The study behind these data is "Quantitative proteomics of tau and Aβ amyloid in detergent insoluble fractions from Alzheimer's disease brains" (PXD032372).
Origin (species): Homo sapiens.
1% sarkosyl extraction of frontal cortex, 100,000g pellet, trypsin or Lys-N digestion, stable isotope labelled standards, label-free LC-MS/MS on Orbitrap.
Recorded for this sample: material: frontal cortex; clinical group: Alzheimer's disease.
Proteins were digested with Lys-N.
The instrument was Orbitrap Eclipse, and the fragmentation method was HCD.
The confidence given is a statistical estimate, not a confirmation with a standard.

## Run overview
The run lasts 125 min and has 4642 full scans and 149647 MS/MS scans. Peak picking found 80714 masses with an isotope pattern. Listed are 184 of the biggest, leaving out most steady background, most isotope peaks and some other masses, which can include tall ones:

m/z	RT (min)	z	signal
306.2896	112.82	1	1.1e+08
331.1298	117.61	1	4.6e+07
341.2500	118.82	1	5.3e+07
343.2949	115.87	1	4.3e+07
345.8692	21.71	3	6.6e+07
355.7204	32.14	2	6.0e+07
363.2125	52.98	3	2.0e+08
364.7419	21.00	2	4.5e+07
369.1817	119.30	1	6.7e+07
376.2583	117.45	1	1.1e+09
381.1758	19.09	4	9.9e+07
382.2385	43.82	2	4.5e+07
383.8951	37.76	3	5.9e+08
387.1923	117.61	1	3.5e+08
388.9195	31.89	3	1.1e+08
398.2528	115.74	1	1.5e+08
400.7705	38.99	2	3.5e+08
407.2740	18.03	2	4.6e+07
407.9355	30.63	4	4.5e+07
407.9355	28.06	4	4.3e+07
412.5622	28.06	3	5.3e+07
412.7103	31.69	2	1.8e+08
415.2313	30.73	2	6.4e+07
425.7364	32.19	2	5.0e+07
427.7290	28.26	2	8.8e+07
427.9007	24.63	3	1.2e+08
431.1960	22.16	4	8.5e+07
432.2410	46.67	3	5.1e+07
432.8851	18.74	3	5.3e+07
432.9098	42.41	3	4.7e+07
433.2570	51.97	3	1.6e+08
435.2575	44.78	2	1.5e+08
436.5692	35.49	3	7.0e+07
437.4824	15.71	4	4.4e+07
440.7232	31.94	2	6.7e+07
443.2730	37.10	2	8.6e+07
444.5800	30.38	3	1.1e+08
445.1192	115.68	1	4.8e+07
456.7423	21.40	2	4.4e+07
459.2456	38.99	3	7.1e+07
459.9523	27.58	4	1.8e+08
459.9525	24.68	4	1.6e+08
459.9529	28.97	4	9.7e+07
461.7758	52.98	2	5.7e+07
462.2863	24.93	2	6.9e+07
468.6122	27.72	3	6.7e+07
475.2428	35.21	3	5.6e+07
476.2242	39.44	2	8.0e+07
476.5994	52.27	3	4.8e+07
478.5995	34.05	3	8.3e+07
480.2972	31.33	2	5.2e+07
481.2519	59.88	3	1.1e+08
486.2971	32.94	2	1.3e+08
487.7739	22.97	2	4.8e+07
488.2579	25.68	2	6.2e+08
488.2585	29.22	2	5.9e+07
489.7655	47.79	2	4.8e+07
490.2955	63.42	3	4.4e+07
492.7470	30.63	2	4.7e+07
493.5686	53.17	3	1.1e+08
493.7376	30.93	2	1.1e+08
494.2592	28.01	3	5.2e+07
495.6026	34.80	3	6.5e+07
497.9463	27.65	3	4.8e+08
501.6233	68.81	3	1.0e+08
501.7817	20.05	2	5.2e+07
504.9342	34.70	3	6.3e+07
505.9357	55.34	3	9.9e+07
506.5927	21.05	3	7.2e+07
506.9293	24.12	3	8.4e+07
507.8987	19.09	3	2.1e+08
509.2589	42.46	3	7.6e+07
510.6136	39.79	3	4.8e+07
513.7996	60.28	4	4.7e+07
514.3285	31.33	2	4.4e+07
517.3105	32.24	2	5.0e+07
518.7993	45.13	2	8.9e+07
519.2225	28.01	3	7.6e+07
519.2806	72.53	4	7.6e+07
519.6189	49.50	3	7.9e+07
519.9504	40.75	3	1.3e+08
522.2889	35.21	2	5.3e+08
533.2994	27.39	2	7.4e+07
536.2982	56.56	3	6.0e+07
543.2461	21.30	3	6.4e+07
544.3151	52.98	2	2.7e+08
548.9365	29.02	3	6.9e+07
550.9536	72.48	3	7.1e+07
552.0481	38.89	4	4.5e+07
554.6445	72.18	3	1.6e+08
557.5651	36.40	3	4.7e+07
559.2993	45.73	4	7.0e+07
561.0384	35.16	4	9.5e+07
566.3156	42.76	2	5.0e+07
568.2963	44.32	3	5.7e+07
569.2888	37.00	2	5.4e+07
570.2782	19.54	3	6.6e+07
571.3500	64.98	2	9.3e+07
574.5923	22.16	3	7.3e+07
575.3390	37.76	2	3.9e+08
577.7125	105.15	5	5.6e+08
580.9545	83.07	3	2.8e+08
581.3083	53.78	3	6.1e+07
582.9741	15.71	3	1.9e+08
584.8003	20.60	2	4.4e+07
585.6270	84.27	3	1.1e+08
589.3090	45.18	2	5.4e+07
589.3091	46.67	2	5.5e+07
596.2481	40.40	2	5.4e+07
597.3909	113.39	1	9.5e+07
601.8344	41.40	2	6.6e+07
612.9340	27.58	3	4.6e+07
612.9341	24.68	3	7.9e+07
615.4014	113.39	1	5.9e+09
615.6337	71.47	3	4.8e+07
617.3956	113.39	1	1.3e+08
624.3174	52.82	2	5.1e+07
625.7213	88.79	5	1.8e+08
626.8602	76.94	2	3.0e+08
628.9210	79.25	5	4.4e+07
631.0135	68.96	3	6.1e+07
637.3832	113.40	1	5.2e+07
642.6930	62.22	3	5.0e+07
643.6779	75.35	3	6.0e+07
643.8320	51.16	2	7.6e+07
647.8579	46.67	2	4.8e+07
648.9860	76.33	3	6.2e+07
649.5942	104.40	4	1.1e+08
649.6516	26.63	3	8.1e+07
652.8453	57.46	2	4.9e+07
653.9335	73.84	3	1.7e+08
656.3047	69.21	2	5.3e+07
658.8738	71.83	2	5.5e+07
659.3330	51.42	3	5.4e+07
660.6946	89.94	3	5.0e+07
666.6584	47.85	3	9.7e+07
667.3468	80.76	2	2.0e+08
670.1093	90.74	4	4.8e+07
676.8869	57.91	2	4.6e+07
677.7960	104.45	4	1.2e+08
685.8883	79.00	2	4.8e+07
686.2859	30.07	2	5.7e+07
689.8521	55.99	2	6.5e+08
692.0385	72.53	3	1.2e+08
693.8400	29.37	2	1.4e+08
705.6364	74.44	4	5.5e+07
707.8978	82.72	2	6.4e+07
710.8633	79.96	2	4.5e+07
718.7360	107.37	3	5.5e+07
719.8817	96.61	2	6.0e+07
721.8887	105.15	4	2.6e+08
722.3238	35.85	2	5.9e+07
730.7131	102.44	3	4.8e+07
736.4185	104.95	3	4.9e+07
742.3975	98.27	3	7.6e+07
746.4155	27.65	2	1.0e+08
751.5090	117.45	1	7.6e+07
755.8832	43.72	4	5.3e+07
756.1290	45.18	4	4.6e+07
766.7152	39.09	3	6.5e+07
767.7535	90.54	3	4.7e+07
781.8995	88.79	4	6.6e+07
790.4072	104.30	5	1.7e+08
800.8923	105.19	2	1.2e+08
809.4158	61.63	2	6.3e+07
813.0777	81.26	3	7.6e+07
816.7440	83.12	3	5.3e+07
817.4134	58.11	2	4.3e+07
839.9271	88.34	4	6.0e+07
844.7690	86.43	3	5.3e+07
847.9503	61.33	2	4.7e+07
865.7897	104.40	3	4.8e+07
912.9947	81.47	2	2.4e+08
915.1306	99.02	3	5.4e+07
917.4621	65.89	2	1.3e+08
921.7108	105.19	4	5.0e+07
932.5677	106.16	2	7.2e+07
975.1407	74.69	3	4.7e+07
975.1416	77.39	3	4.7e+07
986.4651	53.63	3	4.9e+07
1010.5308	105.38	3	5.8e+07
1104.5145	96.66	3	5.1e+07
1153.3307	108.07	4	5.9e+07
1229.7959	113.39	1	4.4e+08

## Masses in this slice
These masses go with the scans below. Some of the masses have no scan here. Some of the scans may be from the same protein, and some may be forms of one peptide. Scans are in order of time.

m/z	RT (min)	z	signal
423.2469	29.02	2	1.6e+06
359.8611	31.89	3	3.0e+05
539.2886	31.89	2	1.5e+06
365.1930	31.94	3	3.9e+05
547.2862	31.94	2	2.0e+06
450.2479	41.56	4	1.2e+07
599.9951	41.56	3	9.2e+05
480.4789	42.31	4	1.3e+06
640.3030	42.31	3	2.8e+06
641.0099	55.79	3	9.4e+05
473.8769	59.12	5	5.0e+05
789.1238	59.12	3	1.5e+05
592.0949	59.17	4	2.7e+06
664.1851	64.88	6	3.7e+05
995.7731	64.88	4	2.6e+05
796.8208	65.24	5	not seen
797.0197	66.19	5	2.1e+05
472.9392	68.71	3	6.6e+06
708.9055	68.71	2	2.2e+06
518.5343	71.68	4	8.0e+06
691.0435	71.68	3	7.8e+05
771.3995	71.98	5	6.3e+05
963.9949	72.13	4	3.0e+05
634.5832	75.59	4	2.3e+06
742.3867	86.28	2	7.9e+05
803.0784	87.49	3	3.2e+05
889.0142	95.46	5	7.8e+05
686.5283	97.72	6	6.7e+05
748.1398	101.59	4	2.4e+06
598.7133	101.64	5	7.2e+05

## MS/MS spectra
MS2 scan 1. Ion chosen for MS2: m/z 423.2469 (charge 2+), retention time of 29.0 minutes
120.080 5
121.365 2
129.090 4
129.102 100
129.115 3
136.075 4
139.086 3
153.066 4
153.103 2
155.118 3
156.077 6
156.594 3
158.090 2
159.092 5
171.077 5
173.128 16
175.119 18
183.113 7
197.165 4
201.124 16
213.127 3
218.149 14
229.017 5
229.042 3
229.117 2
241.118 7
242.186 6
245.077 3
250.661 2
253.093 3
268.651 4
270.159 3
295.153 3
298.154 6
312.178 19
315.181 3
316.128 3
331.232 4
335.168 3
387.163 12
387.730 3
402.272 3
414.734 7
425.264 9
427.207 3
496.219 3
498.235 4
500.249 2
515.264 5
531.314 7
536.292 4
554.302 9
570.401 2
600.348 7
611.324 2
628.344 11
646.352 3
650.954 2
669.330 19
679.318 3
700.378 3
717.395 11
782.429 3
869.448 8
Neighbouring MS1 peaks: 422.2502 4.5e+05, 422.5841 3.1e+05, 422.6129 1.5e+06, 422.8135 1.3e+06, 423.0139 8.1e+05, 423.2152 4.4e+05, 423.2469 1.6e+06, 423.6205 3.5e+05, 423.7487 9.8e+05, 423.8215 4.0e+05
Possible sequences:
#1 KWEALKA	99%
Protein: Spectrin alpha chain, non-erythrocytic 1 (SPTAN1, Q13813)
Annotation: y2-NH3 at 201.124 | y2 at 218.149 | int(WEA) at 387.163 | b5 at 628.344 | y6 at 717.395 | y5 at 531.314 | a5 at 600.348 | precursor-NH3++ at 414.734 | b2-NH3 at 298.154 | b4 at 515.264 | imm(W) at 159.092 | b4-NH3 at 498.235 | y3 at 331.232 | b2 at 315.181 | y4 at 402.272 | int(WEAL) at 500.249 | b5-NH3 at 611.324

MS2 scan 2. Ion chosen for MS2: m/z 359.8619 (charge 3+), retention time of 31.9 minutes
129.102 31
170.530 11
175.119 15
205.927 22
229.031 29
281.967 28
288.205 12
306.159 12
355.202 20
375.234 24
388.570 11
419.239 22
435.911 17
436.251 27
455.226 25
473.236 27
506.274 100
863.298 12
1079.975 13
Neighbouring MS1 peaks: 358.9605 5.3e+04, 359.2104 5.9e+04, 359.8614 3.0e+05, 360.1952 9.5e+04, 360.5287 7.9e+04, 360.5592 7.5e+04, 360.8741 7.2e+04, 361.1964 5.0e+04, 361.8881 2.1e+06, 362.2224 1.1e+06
Possible sequences:
#1 KEAGSVSLRM	90%
Protein: Spectrin alpha chain, non-erythrocytic 1 (SPTAN1, Q13813)
Annotation: y4 at 506.274 | b5 at 473.236 | b5-H2O at 455.226 | y3 at 419.239 | y2 at 306.159

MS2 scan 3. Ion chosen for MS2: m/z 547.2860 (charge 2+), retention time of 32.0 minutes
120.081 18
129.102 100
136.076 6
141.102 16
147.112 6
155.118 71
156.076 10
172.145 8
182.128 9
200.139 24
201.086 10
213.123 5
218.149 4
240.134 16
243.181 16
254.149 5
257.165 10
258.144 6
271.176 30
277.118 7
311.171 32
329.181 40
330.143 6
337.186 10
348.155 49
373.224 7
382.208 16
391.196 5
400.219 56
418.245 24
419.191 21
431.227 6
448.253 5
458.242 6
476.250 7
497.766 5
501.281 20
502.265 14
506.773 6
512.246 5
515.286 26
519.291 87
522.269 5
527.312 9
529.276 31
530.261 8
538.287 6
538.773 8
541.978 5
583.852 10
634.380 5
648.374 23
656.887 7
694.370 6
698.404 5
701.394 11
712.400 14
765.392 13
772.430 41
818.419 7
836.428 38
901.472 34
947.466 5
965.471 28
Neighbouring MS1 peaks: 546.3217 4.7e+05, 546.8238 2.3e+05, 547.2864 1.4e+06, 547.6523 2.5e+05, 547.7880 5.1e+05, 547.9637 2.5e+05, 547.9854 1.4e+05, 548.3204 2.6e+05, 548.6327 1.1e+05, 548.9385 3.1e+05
Possible sequences:
#1 KEAGSVSLRM[+15.9949]	99%
Protein: Spectrin alpha chain, non-erythrocytic 1 (SPTAN1, Q13813)
Annotation: y8-CH4SO at 772.430 | b3 at 329.181 | y8 at 836.428 | y9-CH4SO at 901.472 | y5++ at 311.171 | y9 at 965.471 | precursor-CH4SO++ at 515.286 | b2-H2O at 240.134 | y7 at 765.392 | y7-CH4SO at 701.394 | precursor-NH3++ at 538.773 | y8-H2O at 818.419 | b2 at 258.144 | y9-H2O at 947.466 | y4 at 522.269

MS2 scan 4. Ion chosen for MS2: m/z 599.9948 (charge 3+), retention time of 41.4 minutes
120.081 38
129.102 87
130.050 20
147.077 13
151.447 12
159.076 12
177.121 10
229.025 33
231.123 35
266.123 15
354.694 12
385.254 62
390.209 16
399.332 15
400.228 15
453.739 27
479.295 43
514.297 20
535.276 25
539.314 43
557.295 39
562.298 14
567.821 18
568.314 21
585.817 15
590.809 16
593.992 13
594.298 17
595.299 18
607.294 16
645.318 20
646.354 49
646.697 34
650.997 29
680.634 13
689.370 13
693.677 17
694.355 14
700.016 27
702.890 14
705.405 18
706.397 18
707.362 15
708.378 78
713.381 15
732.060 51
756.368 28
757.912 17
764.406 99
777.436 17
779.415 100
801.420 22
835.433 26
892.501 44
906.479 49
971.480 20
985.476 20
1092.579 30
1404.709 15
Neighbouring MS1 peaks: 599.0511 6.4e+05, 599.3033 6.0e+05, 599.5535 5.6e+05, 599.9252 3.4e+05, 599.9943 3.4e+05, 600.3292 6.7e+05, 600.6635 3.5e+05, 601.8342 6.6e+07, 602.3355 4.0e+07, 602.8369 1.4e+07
Possible sequences:
#1 KHQALQAEIAGHEPRI	99%
Protein: Spectrin alpha chain, non-erythrocytic 1 (SPTAN1, Q13813)
Annotation: y7 at 779.415 | y6 at 708.378 | y3 at 385.254 | b8 at 906.479 | y8 at 892.501 | y15+++ at 557.295 | y10 at 1092.579 | b8++ at 453.739 | y15++ at 835.433 | y4 at 514.297 | b6 at 706.397 | y14-H2O++ at 757.912 | b7 at 777.436 | y7++ at 390.209 | int(AGH) at 266.123 | b13++ at 707.362 | y13++ at 702.890 | precursor-H2O+++ at 593.992 | b6-NH3 at 689.370 | y6++ at 354.694

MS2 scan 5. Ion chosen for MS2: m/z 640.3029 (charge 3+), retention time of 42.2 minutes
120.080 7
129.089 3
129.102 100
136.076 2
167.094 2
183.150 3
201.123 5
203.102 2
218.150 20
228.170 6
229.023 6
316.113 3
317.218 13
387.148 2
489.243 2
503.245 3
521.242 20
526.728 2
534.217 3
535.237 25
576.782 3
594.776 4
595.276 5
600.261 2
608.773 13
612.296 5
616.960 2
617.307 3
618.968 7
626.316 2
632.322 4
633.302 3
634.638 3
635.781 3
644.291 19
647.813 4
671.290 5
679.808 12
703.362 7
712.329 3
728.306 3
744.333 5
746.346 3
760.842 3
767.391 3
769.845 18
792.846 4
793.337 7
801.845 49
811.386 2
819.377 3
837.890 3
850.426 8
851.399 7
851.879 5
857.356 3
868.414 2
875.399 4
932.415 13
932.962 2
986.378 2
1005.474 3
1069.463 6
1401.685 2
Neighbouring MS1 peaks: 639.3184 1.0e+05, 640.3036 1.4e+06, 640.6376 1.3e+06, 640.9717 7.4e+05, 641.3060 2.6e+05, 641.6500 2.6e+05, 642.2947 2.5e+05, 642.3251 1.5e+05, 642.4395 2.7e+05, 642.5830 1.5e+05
Possible sequences:
#1 KGNAM[+15.9949]VEEGHFAAEDVKA	99%
Protein: Spectrin alpha chain, non-erythrocytic 1 (SPTAN1, Q13813)
Annotation: b15++ at 801.845 | b10++ at 535.237 | y2 at 218.150 | b12++ at 644.291 | b11++ at 608.773 | y3 at 317.218 | b9 at 932.415 | b13++ at 679.808 | y8 at 850.426 | b15-NH3++ at 793.337 | imm(F) at 120.080 | precursor-CH4SO+++ at 618.968 | y7 at 703.362 | int(VK) at 228.170 | b10 at 1069.463 | b14++ at 744.333 | y2-NH3 at 201.123 | b13-NH3++ at 671.290 | b15-H2O++ at 792.846 | b8 at 875.399 | y6 at 632.322 | b7 at 746.346 | b6 at 617.307 | b12-NH3++ at 635.781 | int(EEG) at 316.113 | b10-CH4SO at 1005.474 | precursor-NH3+++ at 634.638 | b11-NH3++ at 600.261 | b9-CH4SO at 868.414 | int(AAED) at 387.148 | b10-NH3++ at 526.728 | y13 at 1401.685

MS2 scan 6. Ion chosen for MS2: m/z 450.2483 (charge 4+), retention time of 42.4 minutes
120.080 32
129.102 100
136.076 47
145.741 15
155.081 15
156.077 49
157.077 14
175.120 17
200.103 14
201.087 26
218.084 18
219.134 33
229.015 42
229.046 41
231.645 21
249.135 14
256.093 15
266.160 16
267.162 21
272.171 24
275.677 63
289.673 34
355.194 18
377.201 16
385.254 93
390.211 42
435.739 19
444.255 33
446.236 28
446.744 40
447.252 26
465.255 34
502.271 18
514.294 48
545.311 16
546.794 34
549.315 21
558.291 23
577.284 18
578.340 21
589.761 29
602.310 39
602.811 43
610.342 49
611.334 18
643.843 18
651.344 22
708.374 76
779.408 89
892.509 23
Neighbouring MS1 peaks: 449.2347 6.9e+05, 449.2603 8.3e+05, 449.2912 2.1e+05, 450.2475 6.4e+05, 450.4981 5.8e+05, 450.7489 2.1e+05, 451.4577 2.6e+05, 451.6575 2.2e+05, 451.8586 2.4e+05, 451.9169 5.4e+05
The same neutral mass as scan 4, at another charge. The peaks in common include that scan's y3, y4, y6, y7, y7++ and y8.
Possible sequences:
#1 KHQALQAEIAGHEPRI	99%
Protein: Spectrin alpha chain, non-erythrocytic 1 (SPTAN1, Q13813)
Annotation: y3 at 385.254 | y7 at 779.408 | y6 at 708.374 | y4 at 514.294 | y11-NH3++ M+1 at 602.811 | y7++ at 390.211 | y11-NH3++ at 602.310 | b5++ at 289.673 | b4 at 465.255 | y10++ at 546.794 | y8 at 892.509 | b5 at 578.340 | y9-H2O++ at 502.271 | b2 at 266.160 | b2-NH3 at 249.135

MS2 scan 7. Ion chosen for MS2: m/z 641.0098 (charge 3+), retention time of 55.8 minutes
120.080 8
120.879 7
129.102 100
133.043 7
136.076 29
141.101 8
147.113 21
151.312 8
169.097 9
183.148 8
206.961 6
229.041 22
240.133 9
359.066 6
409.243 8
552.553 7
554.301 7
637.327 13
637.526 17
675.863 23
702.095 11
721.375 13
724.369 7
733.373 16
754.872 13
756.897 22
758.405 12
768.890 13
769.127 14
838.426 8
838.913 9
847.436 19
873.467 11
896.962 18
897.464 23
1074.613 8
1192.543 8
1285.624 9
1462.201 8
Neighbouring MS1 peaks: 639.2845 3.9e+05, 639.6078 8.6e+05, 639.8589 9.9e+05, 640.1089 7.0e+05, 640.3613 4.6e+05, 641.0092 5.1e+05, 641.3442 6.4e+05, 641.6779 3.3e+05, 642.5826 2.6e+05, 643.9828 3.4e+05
Possible sequences:
#1 KVEVN[+0.9840]DRQGFVPAAYVK	95%
Protein: Spectrin alpha chain, non-erythrocytic 1 (SPTAN1, Q13813)
Annotation: y1-H2O at 129.102 | imm(Y) at 136.076 | y16++ M+1 at 897.464 | y12++ at 675.863 | b14++ at 756.897 | y1 at 147.113 | y15++ at 847.436 | y16++ at 896.962 | y13++ at 733.373 | b11++ at 637.327 | b13++ at 721.375 | y15-NH3++ at 838.913 | int(PAA) at 240.133 | imm(F) at 120.080 | b15++ at 838.426 | y3 at 409.243 | y13-H2O++ at 724.369

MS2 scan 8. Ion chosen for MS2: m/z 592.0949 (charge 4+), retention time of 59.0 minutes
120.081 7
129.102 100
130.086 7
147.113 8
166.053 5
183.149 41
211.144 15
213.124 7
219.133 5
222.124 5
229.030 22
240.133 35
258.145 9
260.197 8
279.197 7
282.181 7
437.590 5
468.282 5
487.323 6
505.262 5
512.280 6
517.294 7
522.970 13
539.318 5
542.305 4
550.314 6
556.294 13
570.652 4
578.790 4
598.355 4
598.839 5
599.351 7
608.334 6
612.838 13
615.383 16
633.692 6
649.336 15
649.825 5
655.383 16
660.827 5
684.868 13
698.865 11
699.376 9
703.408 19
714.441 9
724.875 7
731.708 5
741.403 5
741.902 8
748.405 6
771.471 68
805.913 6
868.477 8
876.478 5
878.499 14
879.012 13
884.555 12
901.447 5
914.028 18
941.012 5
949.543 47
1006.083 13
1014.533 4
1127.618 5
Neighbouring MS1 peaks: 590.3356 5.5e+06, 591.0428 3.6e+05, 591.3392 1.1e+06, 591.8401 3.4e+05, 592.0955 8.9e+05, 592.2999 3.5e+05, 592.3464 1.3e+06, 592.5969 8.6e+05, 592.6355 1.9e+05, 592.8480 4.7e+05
Possible sequences:
#1 KEPIAASTNRGKDLIGVQNLLK	99%
Protein: Spectrin alpha chain, non-erythrocytic 1 (SPTAN1, Q13813)
Annotation: y1-H2O at 129.102 | y7 at 771.471 | y18++ at 949.543 | int(PI-CO) at 183.149 | b2-H2O at 240.133 | y20+++ at 703.408 | y17++ at 914.028 | y5 at 615.383 | int(PI) at 211.144 | y16++ at 878.499 | b13++ at 684.868 | y19++ at 1006.083 | y8 at 884.555 | y6 at 714.441 | b2 at 258.145 | y1 at 147.113 | b14++ M+1 at 741.902 | y2 at 260.197 | int(PIA) at 282.181 | y1-NH3 at 130.086 | y4 at 487.323 | b5 at 539.318 | b4 at 468.282 | b14++ at 741.403 | y5-NH3 at 598.355

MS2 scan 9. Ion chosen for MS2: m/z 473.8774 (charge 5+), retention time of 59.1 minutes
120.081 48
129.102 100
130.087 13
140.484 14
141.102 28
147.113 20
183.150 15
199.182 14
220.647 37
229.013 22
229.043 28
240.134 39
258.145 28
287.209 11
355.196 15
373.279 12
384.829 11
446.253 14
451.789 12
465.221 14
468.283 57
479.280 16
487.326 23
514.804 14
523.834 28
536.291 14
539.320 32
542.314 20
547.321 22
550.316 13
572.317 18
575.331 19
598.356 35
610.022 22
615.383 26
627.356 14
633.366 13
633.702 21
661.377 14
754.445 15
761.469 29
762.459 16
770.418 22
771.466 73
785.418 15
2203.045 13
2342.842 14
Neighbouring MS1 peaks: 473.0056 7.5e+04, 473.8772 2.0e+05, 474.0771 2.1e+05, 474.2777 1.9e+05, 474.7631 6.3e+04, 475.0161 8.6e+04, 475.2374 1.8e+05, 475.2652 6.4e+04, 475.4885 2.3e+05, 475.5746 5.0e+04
The same neutral mass as scan 8, at another charge and at about the same time. Recurring here: that scan's b2, b4, b5, y1, y4, y5 and y7.
Possible sequences:
#1 KEPIAASTNRGKDLIGVQNLLK	90%
Protein: Spectrin alpha chain, non-erythrocytic 1 (SPTAN1, Q13813)
Annotation: y1-H2O at 129.102 | y7 at 771.466 | b4 at 468.283 | b2-H2O at 240.134 | y5-NH3 at 598.356 | b5 at 539.320 | b2 at 258.145 | y5 at 615.383 | y4 at 487.326 | y18+++ M+1 at 633.702 | y1 at 147.113 | b3 at 355.196 | y7-NH3 at 754.445 | b12++ at 627.356 | y1-NH3 at 130.087 | y18+++ at 633.366 | y3 at 373.279

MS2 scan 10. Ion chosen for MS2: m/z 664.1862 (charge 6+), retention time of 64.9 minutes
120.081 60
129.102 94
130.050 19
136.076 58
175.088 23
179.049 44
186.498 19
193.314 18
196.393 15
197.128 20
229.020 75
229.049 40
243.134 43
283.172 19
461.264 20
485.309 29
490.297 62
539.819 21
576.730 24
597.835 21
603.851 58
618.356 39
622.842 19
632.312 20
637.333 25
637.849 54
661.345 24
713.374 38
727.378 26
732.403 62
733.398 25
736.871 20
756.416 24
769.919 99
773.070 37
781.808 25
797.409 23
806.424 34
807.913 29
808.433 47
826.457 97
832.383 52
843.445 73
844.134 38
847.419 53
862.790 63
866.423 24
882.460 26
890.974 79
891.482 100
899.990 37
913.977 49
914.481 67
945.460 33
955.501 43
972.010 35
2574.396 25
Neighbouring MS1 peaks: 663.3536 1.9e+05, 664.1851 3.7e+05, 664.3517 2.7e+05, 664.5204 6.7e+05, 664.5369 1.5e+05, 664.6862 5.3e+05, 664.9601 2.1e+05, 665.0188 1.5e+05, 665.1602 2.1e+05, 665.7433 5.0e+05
Possible sequences:
#1 KKLDPAQSASRENLLEEQGSIALRQEQIDNQTRIT	90%
Protein: Spectrin alpha chain, non-erythrocytic 1 (SPTAN1, Q13813)
Annotation: y15-NH3++ at 891.482 | b14++ at 769.919 | b15++ at 826.457 | b2++ at 129.102 | b16++ at 890.974 | y14++ at 843.445 | y4 at 490.297 | y6 at 732.403 | y7 at 847.419 | int(LE) at 243.134 | b17++ at 955.501 | y5 at 618.356 | b13++ at 713.374 | y15++ at 899.990 | y17++ at 972.010 | b4 at 485.309 | b16-NH3++ at 882.460 | b17+++ at 637.333 | precursor-NH3^6 at 661.345 | b9-H2O++ at 461.264 | b5-NH3++ at 283.172

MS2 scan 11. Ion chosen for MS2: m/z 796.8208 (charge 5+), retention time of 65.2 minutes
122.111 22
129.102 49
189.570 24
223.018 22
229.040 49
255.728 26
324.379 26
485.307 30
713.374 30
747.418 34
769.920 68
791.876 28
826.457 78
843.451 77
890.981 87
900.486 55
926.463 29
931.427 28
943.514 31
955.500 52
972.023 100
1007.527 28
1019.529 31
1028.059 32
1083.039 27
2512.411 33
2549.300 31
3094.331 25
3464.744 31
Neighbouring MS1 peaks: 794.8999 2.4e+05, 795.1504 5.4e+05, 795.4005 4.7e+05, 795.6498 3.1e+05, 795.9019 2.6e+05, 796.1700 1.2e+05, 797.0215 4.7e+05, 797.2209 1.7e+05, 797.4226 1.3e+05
Same neutral mass as scan 10, at another charge and at about the same time. Shared peaks include scan 10's b4, b13++, b14++, b15++, b16++, b17++, y14++ and y17++.
Possible sequences:
#1 KKLDPAQSASRENLLEEQGSIALRQEQIDNQTRIT	90%
Protein: Spectrin alpha chain, non-erythrocytic 1 (SPTAN1, Q13813)
Annotation: y17++ at 972.023 | b16++ at 890.981 | b15++ at 826.457 | y14++ at 843.451 | b14++ at 769.920 | b17++ at 955.500 | b2++ at 129.102 | y16++ at 943.514 | b18++ at 1019.529 | b4 at 485.307 | b13++ at 713.374 | b27+++ at 1007.527 | b20-NH3++ at 1083.039

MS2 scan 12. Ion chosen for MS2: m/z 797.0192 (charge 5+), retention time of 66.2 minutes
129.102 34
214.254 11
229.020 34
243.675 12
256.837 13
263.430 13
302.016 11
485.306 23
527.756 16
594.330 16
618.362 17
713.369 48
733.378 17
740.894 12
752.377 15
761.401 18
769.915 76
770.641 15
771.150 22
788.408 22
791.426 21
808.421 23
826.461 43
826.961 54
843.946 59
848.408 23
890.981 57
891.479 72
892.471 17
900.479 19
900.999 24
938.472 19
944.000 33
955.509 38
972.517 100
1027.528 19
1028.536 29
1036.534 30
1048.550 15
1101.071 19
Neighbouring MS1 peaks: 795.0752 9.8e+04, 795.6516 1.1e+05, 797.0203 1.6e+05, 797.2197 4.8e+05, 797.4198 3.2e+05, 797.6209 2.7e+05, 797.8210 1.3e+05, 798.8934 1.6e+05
Relative to scan 10, the neutral mass is about 0.99 Da heavier. Recurring here: that scan's b2++, b4, b13++, b14++, b15++, b16++, b17++ and y5. Moved by the same mass, divided by the ion's charge: that scan's y6 to 733.378, y7 to 848.408, y14++ to 843.946, y15++ to 900.479, y17++ to 972.517.
Possible sequences:
#1 KKLDPAQSASRENLLEEQGSIALRQEQIDN[+0.9840]QTRIT	85%
Protein: Spectrin alpha chain, non-erythrocytic 1 (SPTAN1, Q13813)
Annotation: y17++ at 972.517 | b14++ at 769.915 | y15-H2O++ at 891.479 | y14++ at 843.946 | b16++ at 890.981 | b15++ M+1 at 826.961 | b13++ at 713.369 | b15++ at 826.461 | b17++ at 955.509 | b2++ at 129.102 | y16++ at 944.000 | y18++ at 1036.534 | b4 at 485.306 | y7 at 848.408 | y13++ at 808.421 | y15++ at 900.479 | y18-H2O++ at 1027.528 | y19++ at 1101.071 | b14-NH3++ at 761.401 | y5 at 618.362 | y6 at 733.378 | b16+++ at 594.330

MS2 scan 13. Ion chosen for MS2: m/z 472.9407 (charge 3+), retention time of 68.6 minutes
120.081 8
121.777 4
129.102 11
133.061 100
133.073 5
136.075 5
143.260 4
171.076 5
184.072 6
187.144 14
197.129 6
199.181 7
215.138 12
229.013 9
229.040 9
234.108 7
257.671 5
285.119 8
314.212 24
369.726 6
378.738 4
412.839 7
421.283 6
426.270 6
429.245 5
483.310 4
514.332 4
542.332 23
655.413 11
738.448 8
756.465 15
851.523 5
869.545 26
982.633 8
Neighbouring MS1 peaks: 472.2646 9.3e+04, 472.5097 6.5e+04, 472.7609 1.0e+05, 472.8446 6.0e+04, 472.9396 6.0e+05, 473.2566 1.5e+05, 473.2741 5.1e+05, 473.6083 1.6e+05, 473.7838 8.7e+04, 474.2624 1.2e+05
Possible sequences:
#1 KKGDILTLLNSTN	99%
Protein: Spectrin alpha chain, non-erythrocytic 1 (SPTAN1, Q13813)
Annotation: y1 at 133.061 | b8 at 869.545 | b5 at 542.332 | b7 at 756.465 | int(LT-CO) at 187.144 | int(LT) at 215.138 | b6 at 655.413 | b2++ at 129.102 | b9 at 982.633 | b7-H2O at 738.448 | y2 at 234.108 | b7-H2O++ at 369.726 | int(LT-H2O) at 197.129 | b8-H2O++ at 426.270 | b4 at 429.245 | b8-H2O at 851.523 | b9-NH3++ at 483.310 | b7++ at 378.738 | a5 at 514.332

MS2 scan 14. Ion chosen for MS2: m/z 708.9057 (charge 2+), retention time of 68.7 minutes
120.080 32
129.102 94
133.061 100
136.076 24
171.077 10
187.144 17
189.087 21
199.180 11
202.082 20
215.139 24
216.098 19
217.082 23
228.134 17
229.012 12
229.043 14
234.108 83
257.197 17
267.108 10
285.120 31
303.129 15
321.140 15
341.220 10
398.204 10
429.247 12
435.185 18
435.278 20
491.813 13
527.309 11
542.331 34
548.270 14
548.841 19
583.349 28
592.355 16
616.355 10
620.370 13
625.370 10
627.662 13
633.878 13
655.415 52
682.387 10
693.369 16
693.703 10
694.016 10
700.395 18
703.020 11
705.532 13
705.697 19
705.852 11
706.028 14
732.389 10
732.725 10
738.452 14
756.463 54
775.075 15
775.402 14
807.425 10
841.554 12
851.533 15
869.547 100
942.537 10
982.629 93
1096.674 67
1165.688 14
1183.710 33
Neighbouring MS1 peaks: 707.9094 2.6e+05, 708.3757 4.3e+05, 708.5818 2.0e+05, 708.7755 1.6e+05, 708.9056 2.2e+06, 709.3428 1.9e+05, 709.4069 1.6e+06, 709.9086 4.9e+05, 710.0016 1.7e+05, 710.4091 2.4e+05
The same neutral mass as scan 13, at another charge and at about the same time. Shared peaks include scan 13's b4, b5, b6, b7, b8, b9, y1 and y2.
Possible sequences:
#1 KKGDILTLLNSTN	99%
Protein: Spectrin alpha chain, non-erythrocytic 1 (SPTAN1, Q13813)
Annotation: y1 at 133.061 | b8 at 869.547 | b9 at 982.629 | y2 at 234.108 | b10 at 1096.674 | b7 at 756.463 | b6 at 655.415 | b5 at 542.331 | b11 at 1183.710 | b11-H2O++ at 583.349 | int(LT) at 215.139 | y2-NH3 at 217.082 | int(ST) at 189.087 | int(NS) at 202.082 | b8++ at 435.278 | y2-H2O at 216.098 | b10++ at 548.841 | y4 at 435.185 | precursor-NH3++ at 700.395 | int(LN) at 228.134 | int(LT-CO) at 187.144 | b2 at 257.197 | b11++ at 592.355 | y3-H2O at 303.129 | b8-H2O at 851.533 | y3 at 321.140 | b7-H2O at 738.452 | b11-H2O at 1165.688 | y5 at 548.270 | b9++ at 491.813 | b12-H2O++ at 633.878 | a8 at 841.554 | b4 at 429.247 | int(ST-H2O) at 171.077 | int(LLN) at 341.220

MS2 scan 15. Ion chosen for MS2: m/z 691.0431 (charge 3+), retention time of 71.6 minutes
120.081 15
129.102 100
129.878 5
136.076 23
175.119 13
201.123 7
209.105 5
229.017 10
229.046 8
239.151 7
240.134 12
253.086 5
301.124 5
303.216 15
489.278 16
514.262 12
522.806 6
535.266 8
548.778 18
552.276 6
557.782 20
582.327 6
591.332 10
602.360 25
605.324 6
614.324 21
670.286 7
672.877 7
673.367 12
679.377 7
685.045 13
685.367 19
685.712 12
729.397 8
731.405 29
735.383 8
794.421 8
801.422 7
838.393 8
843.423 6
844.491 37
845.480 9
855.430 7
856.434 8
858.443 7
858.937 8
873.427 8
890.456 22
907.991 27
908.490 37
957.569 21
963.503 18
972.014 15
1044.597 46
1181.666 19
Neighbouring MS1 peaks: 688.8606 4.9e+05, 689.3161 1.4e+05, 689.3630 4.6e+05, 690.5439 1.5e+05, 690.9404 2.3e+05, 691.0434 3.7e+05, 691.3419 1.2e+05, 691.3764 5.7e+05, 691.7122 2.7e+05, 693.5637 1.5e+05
Possible sequences:
#1 KQVEELYHSLLELGEKR	99%
Protein: Spectrin alpha chain, non-erythrocytic 1 (SPTAN1, Q13813)
Annotation: y9 at 1044.597 | y15++ M+1 at 908.490 | y7 at 844.491 | y6 at 731.405 | y15++ at 907.991 | y5 at 602.360 | imm(Y) at 136.076 | b7 at 890.456 | y8 at 957.569 | b5 at 614.324 | b9++ at 557.782 | y10 at 1181.666 | precursor-NH3+++ at 685.367 | b9-H2O++ at 548.778 | y16-NH3++ at 963.503 | y4 at 489.278 | y16++ at 972.014 | y2 at 303.216 | b2-H2O++ at 120.081 | y1 at 175.119 | precursor-H2O+++ at 685.045 | b8++ at 514.262 | b2-NH3 at 240.134 | y10++ at 591.332 | b7-NH3 at 873.427 | y14++ M+1 at 858.937 | b12++ at 735.383 | y12++ at 729.397 | y11++ at 672.877 | b2-H2O at 239.151 | int(SL) at 201.123 | y14++ at 858.443 | y9++ at 522.806 | b10-H2O++ at 605.324 | y10-H2O++ at 582.327

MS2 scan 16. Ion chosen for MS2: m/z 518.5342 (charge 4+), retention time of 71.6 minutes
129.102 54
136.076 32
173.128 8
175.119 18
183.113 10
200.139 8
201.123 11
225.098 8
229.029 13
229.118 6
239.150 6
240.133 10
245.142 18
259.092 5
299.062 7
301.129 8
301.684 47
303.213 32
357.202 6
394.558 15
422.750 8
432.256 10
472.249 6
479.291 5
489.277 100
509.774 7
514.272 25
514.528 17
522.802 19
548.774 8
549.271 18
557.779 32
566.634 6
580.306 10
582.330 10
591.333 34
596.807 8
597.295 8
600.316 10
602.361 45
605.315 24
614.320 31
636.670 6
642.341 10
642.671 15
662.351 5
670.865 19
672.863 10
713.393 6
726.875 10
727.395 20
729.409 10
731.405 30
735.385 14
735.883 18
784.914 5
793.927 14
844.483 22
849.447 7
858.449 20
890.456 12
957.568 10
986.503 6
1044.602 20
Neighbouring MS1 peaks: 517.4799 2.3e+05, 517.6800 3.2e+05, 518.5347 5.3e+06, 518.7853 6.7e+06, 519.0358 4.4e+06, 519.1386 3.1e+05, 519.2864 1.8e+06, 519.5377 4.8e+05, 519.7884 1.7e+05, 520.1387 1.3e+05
Same neutral mass as scan 15, at another charge and at about the same time. Shared peaks include that scan's y7, y8, y9, y9++, y10++, y11++, y12++ and y14++.
Possible sequences:
#1 KQVEELYHSLLELGEKR	99%
Protein: Spectrin alpha chain, non-erythrocytic 1 (SPTAN1, Q13813)
Annotation: y4 at 489.277 | y5++ at 301.684 | y5 at 602.361 | y10++ at 591.333 | b9++ at 557.779 | imm(Y) at 136.076 | y2 at 303.213 | b5 at 614.320 | y6 at 731.405 | b10-H2O++ at 605.315 | y7 at 844.483 | y9 at 1044.602 | y14++ at 858.449 | b6 at 727.395 | b11++ at 670.865 | y9++ at 522.802 | b12++ M+1 at 735.883 | y4++ at 245.142 | y1 at 175.119 | b9-NH3++ at 549.271 | y10+++ at 394.558 | b12++ at 735.385 | y13++ at 793.927 | b7 at 890.456 | int(SL) at 201.123 | int(SL-H2O) at 183.113 | y3 at 432.256 | y10-H2O++ at 582.330 | b2-NH3 at 240.133 | y11++ at 672.863 | b12-NH3++ at 726.875 | y12++ at 729.409 | y8 at 957.568 | int(YH) at 301.129 | b9-H2O++ at 548.774 | y7++ at 422.750 | int(HS) at 225.098 | b5-NH3 at 597.295 | int(SL-CO) at 173.128 | y14-H2O++ at 849.447 | int(VE) at 229.118 | y6-H2O++ at 357.202 | b2-H2O at 239.150 | y6-H2O at 713.393 | y4-NH3 at 472.249 | y8++ at 479.291 | b11-NH3++ at 662.351 | y13-H2O++ at 784.914 | int(EE) at 259.092

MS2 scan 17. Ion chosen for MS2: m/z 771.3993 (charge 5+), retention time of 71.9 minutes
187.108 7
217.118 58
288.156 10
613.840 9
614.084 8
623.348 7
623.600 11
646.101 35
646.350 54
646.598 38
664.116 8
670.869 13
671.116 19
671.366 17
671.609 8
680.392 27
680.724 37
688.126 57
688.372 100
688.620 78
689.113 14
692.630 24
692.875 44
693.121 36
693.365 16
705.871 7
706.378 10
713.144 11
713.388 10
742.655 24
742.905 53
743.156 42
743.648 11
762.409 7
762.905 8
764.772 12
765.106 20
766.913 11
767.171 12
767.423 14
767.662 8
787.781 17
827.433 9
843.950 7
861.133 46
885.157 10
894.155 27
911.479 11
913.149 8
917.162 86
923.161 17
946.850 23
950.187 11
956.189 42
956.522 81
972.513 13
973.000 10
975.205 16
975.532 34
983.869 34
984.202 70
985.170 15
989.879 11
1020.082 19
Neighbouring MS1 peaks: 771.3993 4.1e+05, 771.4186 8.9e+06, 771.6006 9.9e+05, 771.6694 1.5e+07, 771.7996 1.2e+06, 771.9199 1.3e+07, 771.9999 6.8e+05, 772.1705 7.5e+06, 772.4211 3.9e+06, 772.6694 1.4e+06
Possible sequences:
#1 KLDPAQSASRENLLEEQGSIALRQEQIDN[+0.9840]QTRIT	25%
#2 KLDPAQSASRENLLEEQGSIALRQEQ[+0.9840]IDNQTRIT	10%
#3 KLDPAQSASRENLLEEQGSIALRQ[+0.9840]EQIDNQTRIT	10%
#4 KLDPAQSASRENLLEEQGSIALRQEQIDNQ[+0.9840]TRIT	5%
The fragments leave the site open.
Protein: Spectrin alpha chain, non-erythrocytic 1 (SPTAN1, Q13813), if the peptide is right
Annotation, taking the likeliest candidate: y17++ at 972.513 | b13++ M+1 at 706.378 | b14++ M+1 at 762.905 | b14++ at 762.409 | b13++ at 705.871 | y14++ at 843.950

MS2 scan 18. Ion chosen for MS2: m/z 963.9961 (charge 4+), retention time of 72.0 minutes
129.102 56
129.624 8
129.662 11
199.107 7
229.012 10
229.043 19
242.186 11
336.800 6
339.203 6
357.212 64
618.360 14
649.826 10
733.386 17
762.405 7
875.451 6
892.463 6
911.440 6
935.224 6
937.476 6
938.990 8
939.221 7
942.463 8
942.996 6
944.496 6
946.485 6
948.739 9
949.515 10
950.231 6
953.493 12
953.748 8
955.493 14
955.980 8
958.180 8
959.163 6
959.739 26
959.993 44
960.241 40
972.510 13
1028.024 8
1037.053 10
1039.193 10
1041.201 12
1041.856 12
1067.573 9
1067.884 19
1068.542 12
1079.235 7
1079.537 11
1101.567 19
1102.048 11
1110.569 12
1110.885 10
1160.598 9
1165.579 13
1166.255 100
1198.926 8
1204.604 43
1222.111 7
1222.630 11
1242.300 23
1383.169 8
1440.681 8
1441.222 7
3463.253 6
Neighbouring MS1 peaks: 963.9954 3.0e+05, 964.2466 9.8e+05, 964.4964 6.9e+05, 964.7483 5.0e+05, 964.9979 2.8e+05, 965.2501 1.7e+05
Relative to scan 12, the neutral mass is about 128.10 Da lighter. Shared peaks include scan 12's y5, y6 and y17++. Shifted by that mass, divided by the ion's charge: scan 12's b15++ to 762.405 (b14++ here).
Possible sequences:
#1 KLDPAQSASRENLLEEQGSIALRQEQIDN[+0.9840]QTRIT	60%
Protein: Spectrin alpha chain, non-erythrocytic 1 (SPTAN1, Q13813), if the peptide is right
Annotation: y31+++ at 1166.255 | b3 at 357.212 | precursor-NH3++++ M+1 at 959.993 | y32+++ at 1204.604 | precursor-NH3++++ M+2 at 960.241 | precursor-NH3++++ at 959.739 | y33+++ at 1242.300 | y6 at 733.386 | y5 at 618.360 | b17++ at 955.493 | y17++ at 972.510 | y20++ at 1165.579 | b21-H2O++ at 1110.569 | b2 at 242.186 | y18-NH3++ at 1028.024 | y21++ at 1222.111 | b14++ at 762.405 | b3-H2O at 339.203 | b17-H2O++ at 946.485

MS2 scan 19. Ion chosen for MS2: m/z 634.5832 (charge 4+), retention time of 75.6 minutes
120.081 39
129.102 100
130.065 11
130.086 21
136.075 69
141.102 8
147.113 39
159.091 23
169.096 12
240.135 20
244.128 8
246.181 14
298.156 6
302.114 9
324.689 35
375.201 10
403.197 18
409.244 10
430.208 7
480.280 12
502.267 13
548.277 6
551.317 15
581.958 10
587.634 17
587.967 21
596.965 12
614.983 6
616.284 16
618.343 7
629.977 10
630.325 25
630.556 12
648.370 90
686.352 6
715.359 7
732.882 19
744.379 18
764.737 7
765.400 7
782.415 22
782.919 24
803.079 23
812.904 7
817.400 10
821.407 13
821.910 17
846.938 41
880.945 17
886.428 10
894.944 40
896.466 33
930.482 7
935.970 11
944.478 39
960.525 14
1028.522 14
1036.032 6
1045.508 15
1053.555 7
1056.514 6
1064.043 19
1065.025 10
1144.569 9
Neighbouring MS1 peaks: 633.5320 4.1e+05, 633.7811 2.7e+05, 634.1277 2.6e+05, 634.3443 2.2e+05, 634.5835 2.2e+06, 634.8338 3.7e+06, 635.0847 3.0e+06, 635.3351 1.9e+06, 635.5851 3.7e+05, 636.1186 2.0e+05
Relative to scan 7, the neutral mass is about 614.30 Da heavier. Shared peaks include scan 7's y1 and y3. Shifted by that mass, divided by the ion's charge: scan 7's b11++ to 944.478 (b15++ here), b13++ to 1028.522 (b17++ here), b14++ to 1064.043 (b18++ here).
Possible sequences:
#1 KDWWKVEVNDRQGFVPAAYVK	99%
Protein: Spectrin alpha chain, non-erythrocytic 1 (SPTAN1, Q13813)
Annotation: y1-H2O at 129.102 | y6 at 648.370 | imm(Y) at 136.075 | y15++ at 846.938 | b14++ at 894.944 | imm(F) at 120.081 | y1 at 147.113 | b15++ at 944.478 | y6++ at 324.689 | y16++ at 896.466 | precursor-NH3++++ at 630.325 | y14++ M+1 at 782.919 | imm(W) at 159.091 | y20+++ at 803.079 | y14++ at 782.415 | y1-NH3 at 130.086 | int(PAA) at 240.135 | b18++ at 1064.043 | y13++ at 732.882 | int(PAAY) at 403.197 | b5 at 744.379 | b13++ M+1 at 821.910 | b4 at 616.284 | y5 at 551.317 | y2 at 246.181 | b17++ at 1028.522 | y17++ at 960.525 | b13++ at 821.407 | int(PAAYV) at 502.267 | int(PA) at 169.096 | y4 at 480.280 | b14+++ at 596.965 | b15-NH3++ at 935.970 | b14-NH3++ at 886.428 | y3 at 409.244 | int(DW) at 302.114 | b2 at 244.128 | int(PA-CO) at 141.102 | y19+++ at 764.737 | b3 at 430.208 | y11++ at 618.343 | b13-NH3++ at 812.904 | y18++ at 1053.555

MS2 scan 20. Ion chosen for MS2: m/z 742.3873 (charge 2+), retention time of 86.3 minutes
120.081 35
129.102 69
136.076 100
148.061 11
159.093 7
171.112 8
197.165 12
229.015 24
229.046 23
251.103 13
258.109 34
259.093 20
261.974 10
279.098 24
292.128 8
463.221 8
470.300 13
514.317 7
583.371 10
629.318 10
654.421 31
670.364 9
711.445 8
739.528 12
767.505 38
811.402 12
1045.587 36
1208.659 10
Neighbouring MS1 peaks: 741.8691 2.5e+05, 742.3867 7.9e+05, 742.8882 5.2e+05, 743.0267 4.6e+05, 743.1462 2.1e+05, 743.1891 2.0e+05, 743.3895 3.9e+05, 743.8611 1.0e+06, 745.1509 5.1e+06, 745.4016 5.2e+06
Possible sequences:
#1 KELVLALYDYQE	99%
Protein: Spectrin alpha chain, non-erythrocytic 1 (SPTAN1, Q13813)
Annotation: imm(Y) at 136.076 | b7 at 767.505 | b9 at 1045.587 | y2-H2O at 258.109 | b6 at 654.421 | int(YD) at 279.098 | y2-NH3 at 259.093 | b4 at 470.300 | int(YD-CO) at 251.103 | y1 at 148.061 | b10 at 1208.659 | int(ALYD) at 463.221 | int(YQ) at 292.128

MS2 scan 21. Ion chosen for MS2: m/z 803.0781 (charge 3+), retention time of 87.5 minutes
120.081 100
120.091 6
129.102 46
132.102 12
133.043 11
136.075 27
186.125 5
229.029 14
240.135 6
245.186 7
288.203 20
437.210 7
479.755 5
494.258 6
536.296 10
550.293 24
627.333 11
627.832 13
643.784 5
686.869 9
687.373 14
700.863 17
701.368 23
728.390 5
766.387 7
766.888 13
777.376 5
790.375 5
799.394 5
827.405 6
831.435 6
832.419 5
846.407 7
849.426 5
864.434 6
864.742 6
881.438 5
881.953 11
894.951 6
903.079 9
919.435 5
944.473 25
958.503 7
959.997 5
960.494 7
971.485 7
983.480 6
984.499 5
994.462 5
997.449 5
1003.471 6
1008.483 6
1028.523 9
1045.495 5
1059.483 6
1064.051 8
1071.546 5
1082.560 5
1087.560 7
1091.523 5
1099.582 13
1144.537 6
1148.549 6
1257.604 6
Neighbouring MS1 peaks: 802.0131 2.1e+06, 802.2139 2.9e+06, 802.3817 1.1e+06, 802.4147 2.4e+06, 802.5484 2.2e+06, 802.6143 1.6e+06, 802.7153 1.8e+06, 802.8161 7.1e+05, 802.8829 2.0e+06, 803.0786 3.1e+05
Compared with scan 19, this peptide measures about 128.09 Da lighter. Recurring here: that scan's b14++, b15++, b17++ and b18++. Moved by the same mass, divided by the ion's charge: scan 19's y16++ to 832.419 (y15++ here).
Possible sequences:
#1 KDWWKVEVNDRQGFVPAAYV	90%
Protein: Spectrin alpha chain, non-erythrocytic 1 (SPTAN1, Q13813)
Annotation: imm(F) at 120.081 | imm(Y) at 136.075 | b15++ at 944.473 | b17++ at 1028.523 | b18++ at 1064.051 | b14++ at 894.951 | int(PAA) at 240.135 | y15++ at 832.419 | b8 at 1071.546 | b16-NH3++ at 984.499 | y18++ at 1082.560

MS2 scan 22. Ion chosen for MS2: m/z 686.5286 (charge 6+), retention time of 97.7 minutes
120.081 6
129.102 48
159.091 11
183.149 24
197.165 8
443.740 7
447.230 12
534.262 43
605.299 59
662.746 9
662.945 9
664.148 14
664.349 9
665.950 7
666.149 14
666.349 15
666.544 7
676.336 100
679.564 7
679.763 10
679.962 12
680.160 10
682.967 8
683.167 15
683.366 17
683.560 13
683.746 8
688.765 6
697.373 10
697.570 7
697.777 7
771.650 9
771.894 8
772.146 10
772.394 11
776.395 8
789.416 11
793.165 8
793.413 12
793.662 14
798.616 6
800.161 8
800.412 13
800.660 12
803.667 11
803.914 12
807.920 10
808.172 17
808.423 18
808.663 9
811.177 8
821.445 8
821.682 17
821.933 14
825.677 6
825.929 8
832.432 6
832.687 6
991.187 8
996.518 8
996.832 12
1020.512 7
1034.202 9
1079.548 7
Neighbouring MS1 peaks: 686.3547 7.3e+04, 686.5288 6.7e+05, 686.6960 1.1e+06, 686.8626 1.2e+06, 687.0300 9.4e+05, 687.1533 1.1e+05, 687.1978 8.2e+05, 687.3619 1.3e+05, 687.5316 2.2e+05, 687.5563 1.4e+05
Possible sequences:
#1 KLADSLRLQQLFRDVEDEETWIREKEPIAASTNRG	60%
Protein: Spectrin alpha chain, non-erythrocytic 1 (SPTAN1, Q13813), if the peptide is right
Annotation: y7 at 676.336 | y6 at 605.299 | y5 at 534.262 | y4 at 447.230 | y8 at 789.416 | imm(W) at 159.091 | y8-NH3 at 772.394 | b24+++ at 991.187 | y9++ at 443.740 | imm(F) at 120.081

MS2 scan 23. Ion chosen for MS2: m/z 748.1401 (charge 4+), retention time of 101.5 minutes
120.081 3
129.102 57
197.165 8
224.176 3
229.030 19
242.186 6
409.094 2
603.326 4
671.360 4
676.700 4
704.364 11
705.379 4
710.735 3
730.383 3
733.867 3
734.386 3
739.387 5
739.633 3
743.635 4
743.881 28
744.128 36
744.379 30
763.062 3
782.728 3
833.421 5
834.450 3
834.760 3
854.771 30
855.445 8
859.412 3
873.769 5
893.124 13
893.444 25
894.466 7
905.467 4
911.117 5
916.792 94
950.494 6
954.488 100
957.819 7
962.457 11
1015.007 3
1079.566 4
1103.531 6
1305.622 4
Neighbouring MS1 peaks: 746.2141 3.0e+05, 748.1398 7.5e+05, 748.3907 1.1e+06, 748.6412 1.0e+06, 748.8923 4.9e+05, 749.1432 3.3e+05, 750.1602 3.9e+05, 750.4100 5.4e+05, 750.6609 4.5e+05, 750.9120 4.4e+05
Possible sequences:
#1 KLADSLRLQQLFRDVEDEETWIRE	90%
Protein: Spectrin alpha chain, non-erythrocytic 1 (SPTAN1, Q13813)
Annotation: y23+++ at 954.488 | y22+++ at 916.792 | precursor-NH3++++ M+1 at 744.128 | y20+++ at 854.771 | precursor-NH3++++ M+2 at 744.379 | precursor-NH3++++ at 743.881 | y21+++ at 893.124 | y5 at 704.364 | y7 at 962.457 | y17++ at 1103.531 | b2 at 242.186 | y6 at 833.421 | y4 at 603.326 | precursor-H2O++++ at 743.635 | b17+++ at 676.700 | imm(F) at 120.081 | b2-H2O at 224.176

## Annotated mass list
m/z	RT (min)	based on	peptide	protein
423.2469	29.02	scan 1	KWEALKA	SPTAN1
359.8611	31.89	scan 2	KEAGSVSLRM	SPTAN1
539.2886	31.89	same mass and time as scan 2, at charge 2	KEAGSVSLRM	SPTAN1
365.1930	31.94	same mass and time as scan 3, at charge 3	KEAGSVSLRM[+15.9949]	SPTAN1
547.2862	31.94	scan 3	KEAGSVSLRM[+15.9949]	SPTAN1
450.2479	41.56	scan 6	KHQALQAEIAGHEPRI	SPTAN1
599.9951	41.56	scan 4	KHQALQAEIAGHEPRI	SPTAN1
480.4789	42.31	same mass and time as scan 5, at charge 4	KGNAM[+15.9949]VEEGHFAAEDVKA	SPTAN1
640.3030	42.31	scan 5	KGNAM[+15.9949]VEEGHFAAEDVKA	SPTAN1
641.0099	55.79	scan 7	KVEVN[+0.9840]DRQGFVPAAYVK	SPTAN1
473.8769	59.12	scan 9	KEPIAASTNRGKDLIGVQNLLK	SPTAN1
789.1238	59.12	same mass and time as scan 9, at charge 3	KEPIAASTNRGKDLIGVQNLLK	SPTAN1
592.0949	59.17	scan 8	KEPIAASTNRGKDLIGVQNLLK	SPTAN1
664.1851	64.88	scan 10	KKLDPAQSASRENLLEEQGSIALRQEQIDNQTRIT	SPTAN1
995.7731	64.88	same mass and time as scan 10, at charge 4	KKLDPAQSASRENLLEEQGSIALRQEQIDNQTRIT	SPTAN1
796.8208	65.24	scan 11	KKLDPAQSASRENLLEEQGSIALRQEQIDNQTRIT	SPTAN1
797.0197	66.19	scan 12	KKLDPAQSASRENLLEEQGSIALRQEQIDN[+0.9840]QTRIT	SPTAN1
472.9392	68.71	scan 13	KKGDILTLLNSTN	SPTAN1
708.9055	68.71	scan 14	KKGDILTLLNSTN	SPTAN1
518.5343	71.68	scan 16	KQVEELYHSLLELGEKR	SPTAN1
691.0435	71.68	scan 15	KQVEELYHSLLELGEKR	SPTAN1
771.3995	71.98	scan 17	KLDPAQSASRENLLEEQGSIALRQEQIDN[+0.9840]QTRIT (only a guess)	SPTAN1, if the peptide is right
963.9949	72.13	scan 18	KLDPAQSASRENLLEEQGSIALRQEQIDN[+0.9840]QTRIT (uncertain)	SPTAN1, if the peptide is right
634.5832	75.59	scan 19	KDWWKVEVNDRQGFVPAAYVK	SPTAN1
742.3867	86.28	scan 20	KELVLALYDYQE	SPTAN1
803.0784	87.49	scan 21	KDWWKVEVNDRQGFVPAAYV	SPTAN1
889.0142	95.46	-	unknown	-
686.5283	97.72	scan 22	KLADSLRLQQLFRDVEDEETWIREKEPIAASTNRG (uncertain)	SPTAN1, if the peptide is right
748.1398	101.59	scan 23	KLADSLRLQQLFRDVEDEETWIRE	SPTAN1
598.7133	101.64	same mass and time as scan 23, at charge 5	KLADSLRLQQLFRDVEDEETWIRE	SPTAN1

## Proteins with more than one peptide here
- Scans 1, 2, 3, 4, 5, 6, 7, 8, 9, 10, 11, 12, 13, 14, 15, 16, 19, 20, 21 and 23: 13 peptides of Spectrin alpha chain, non-erythrocytic 1 (SPTAN1, Q13813). These scans cover residues 779-840, 846-863, 871-877, 969-980 and 989-1083 of its 2472 residues. Scans 17, 18 and 22 may belong here too.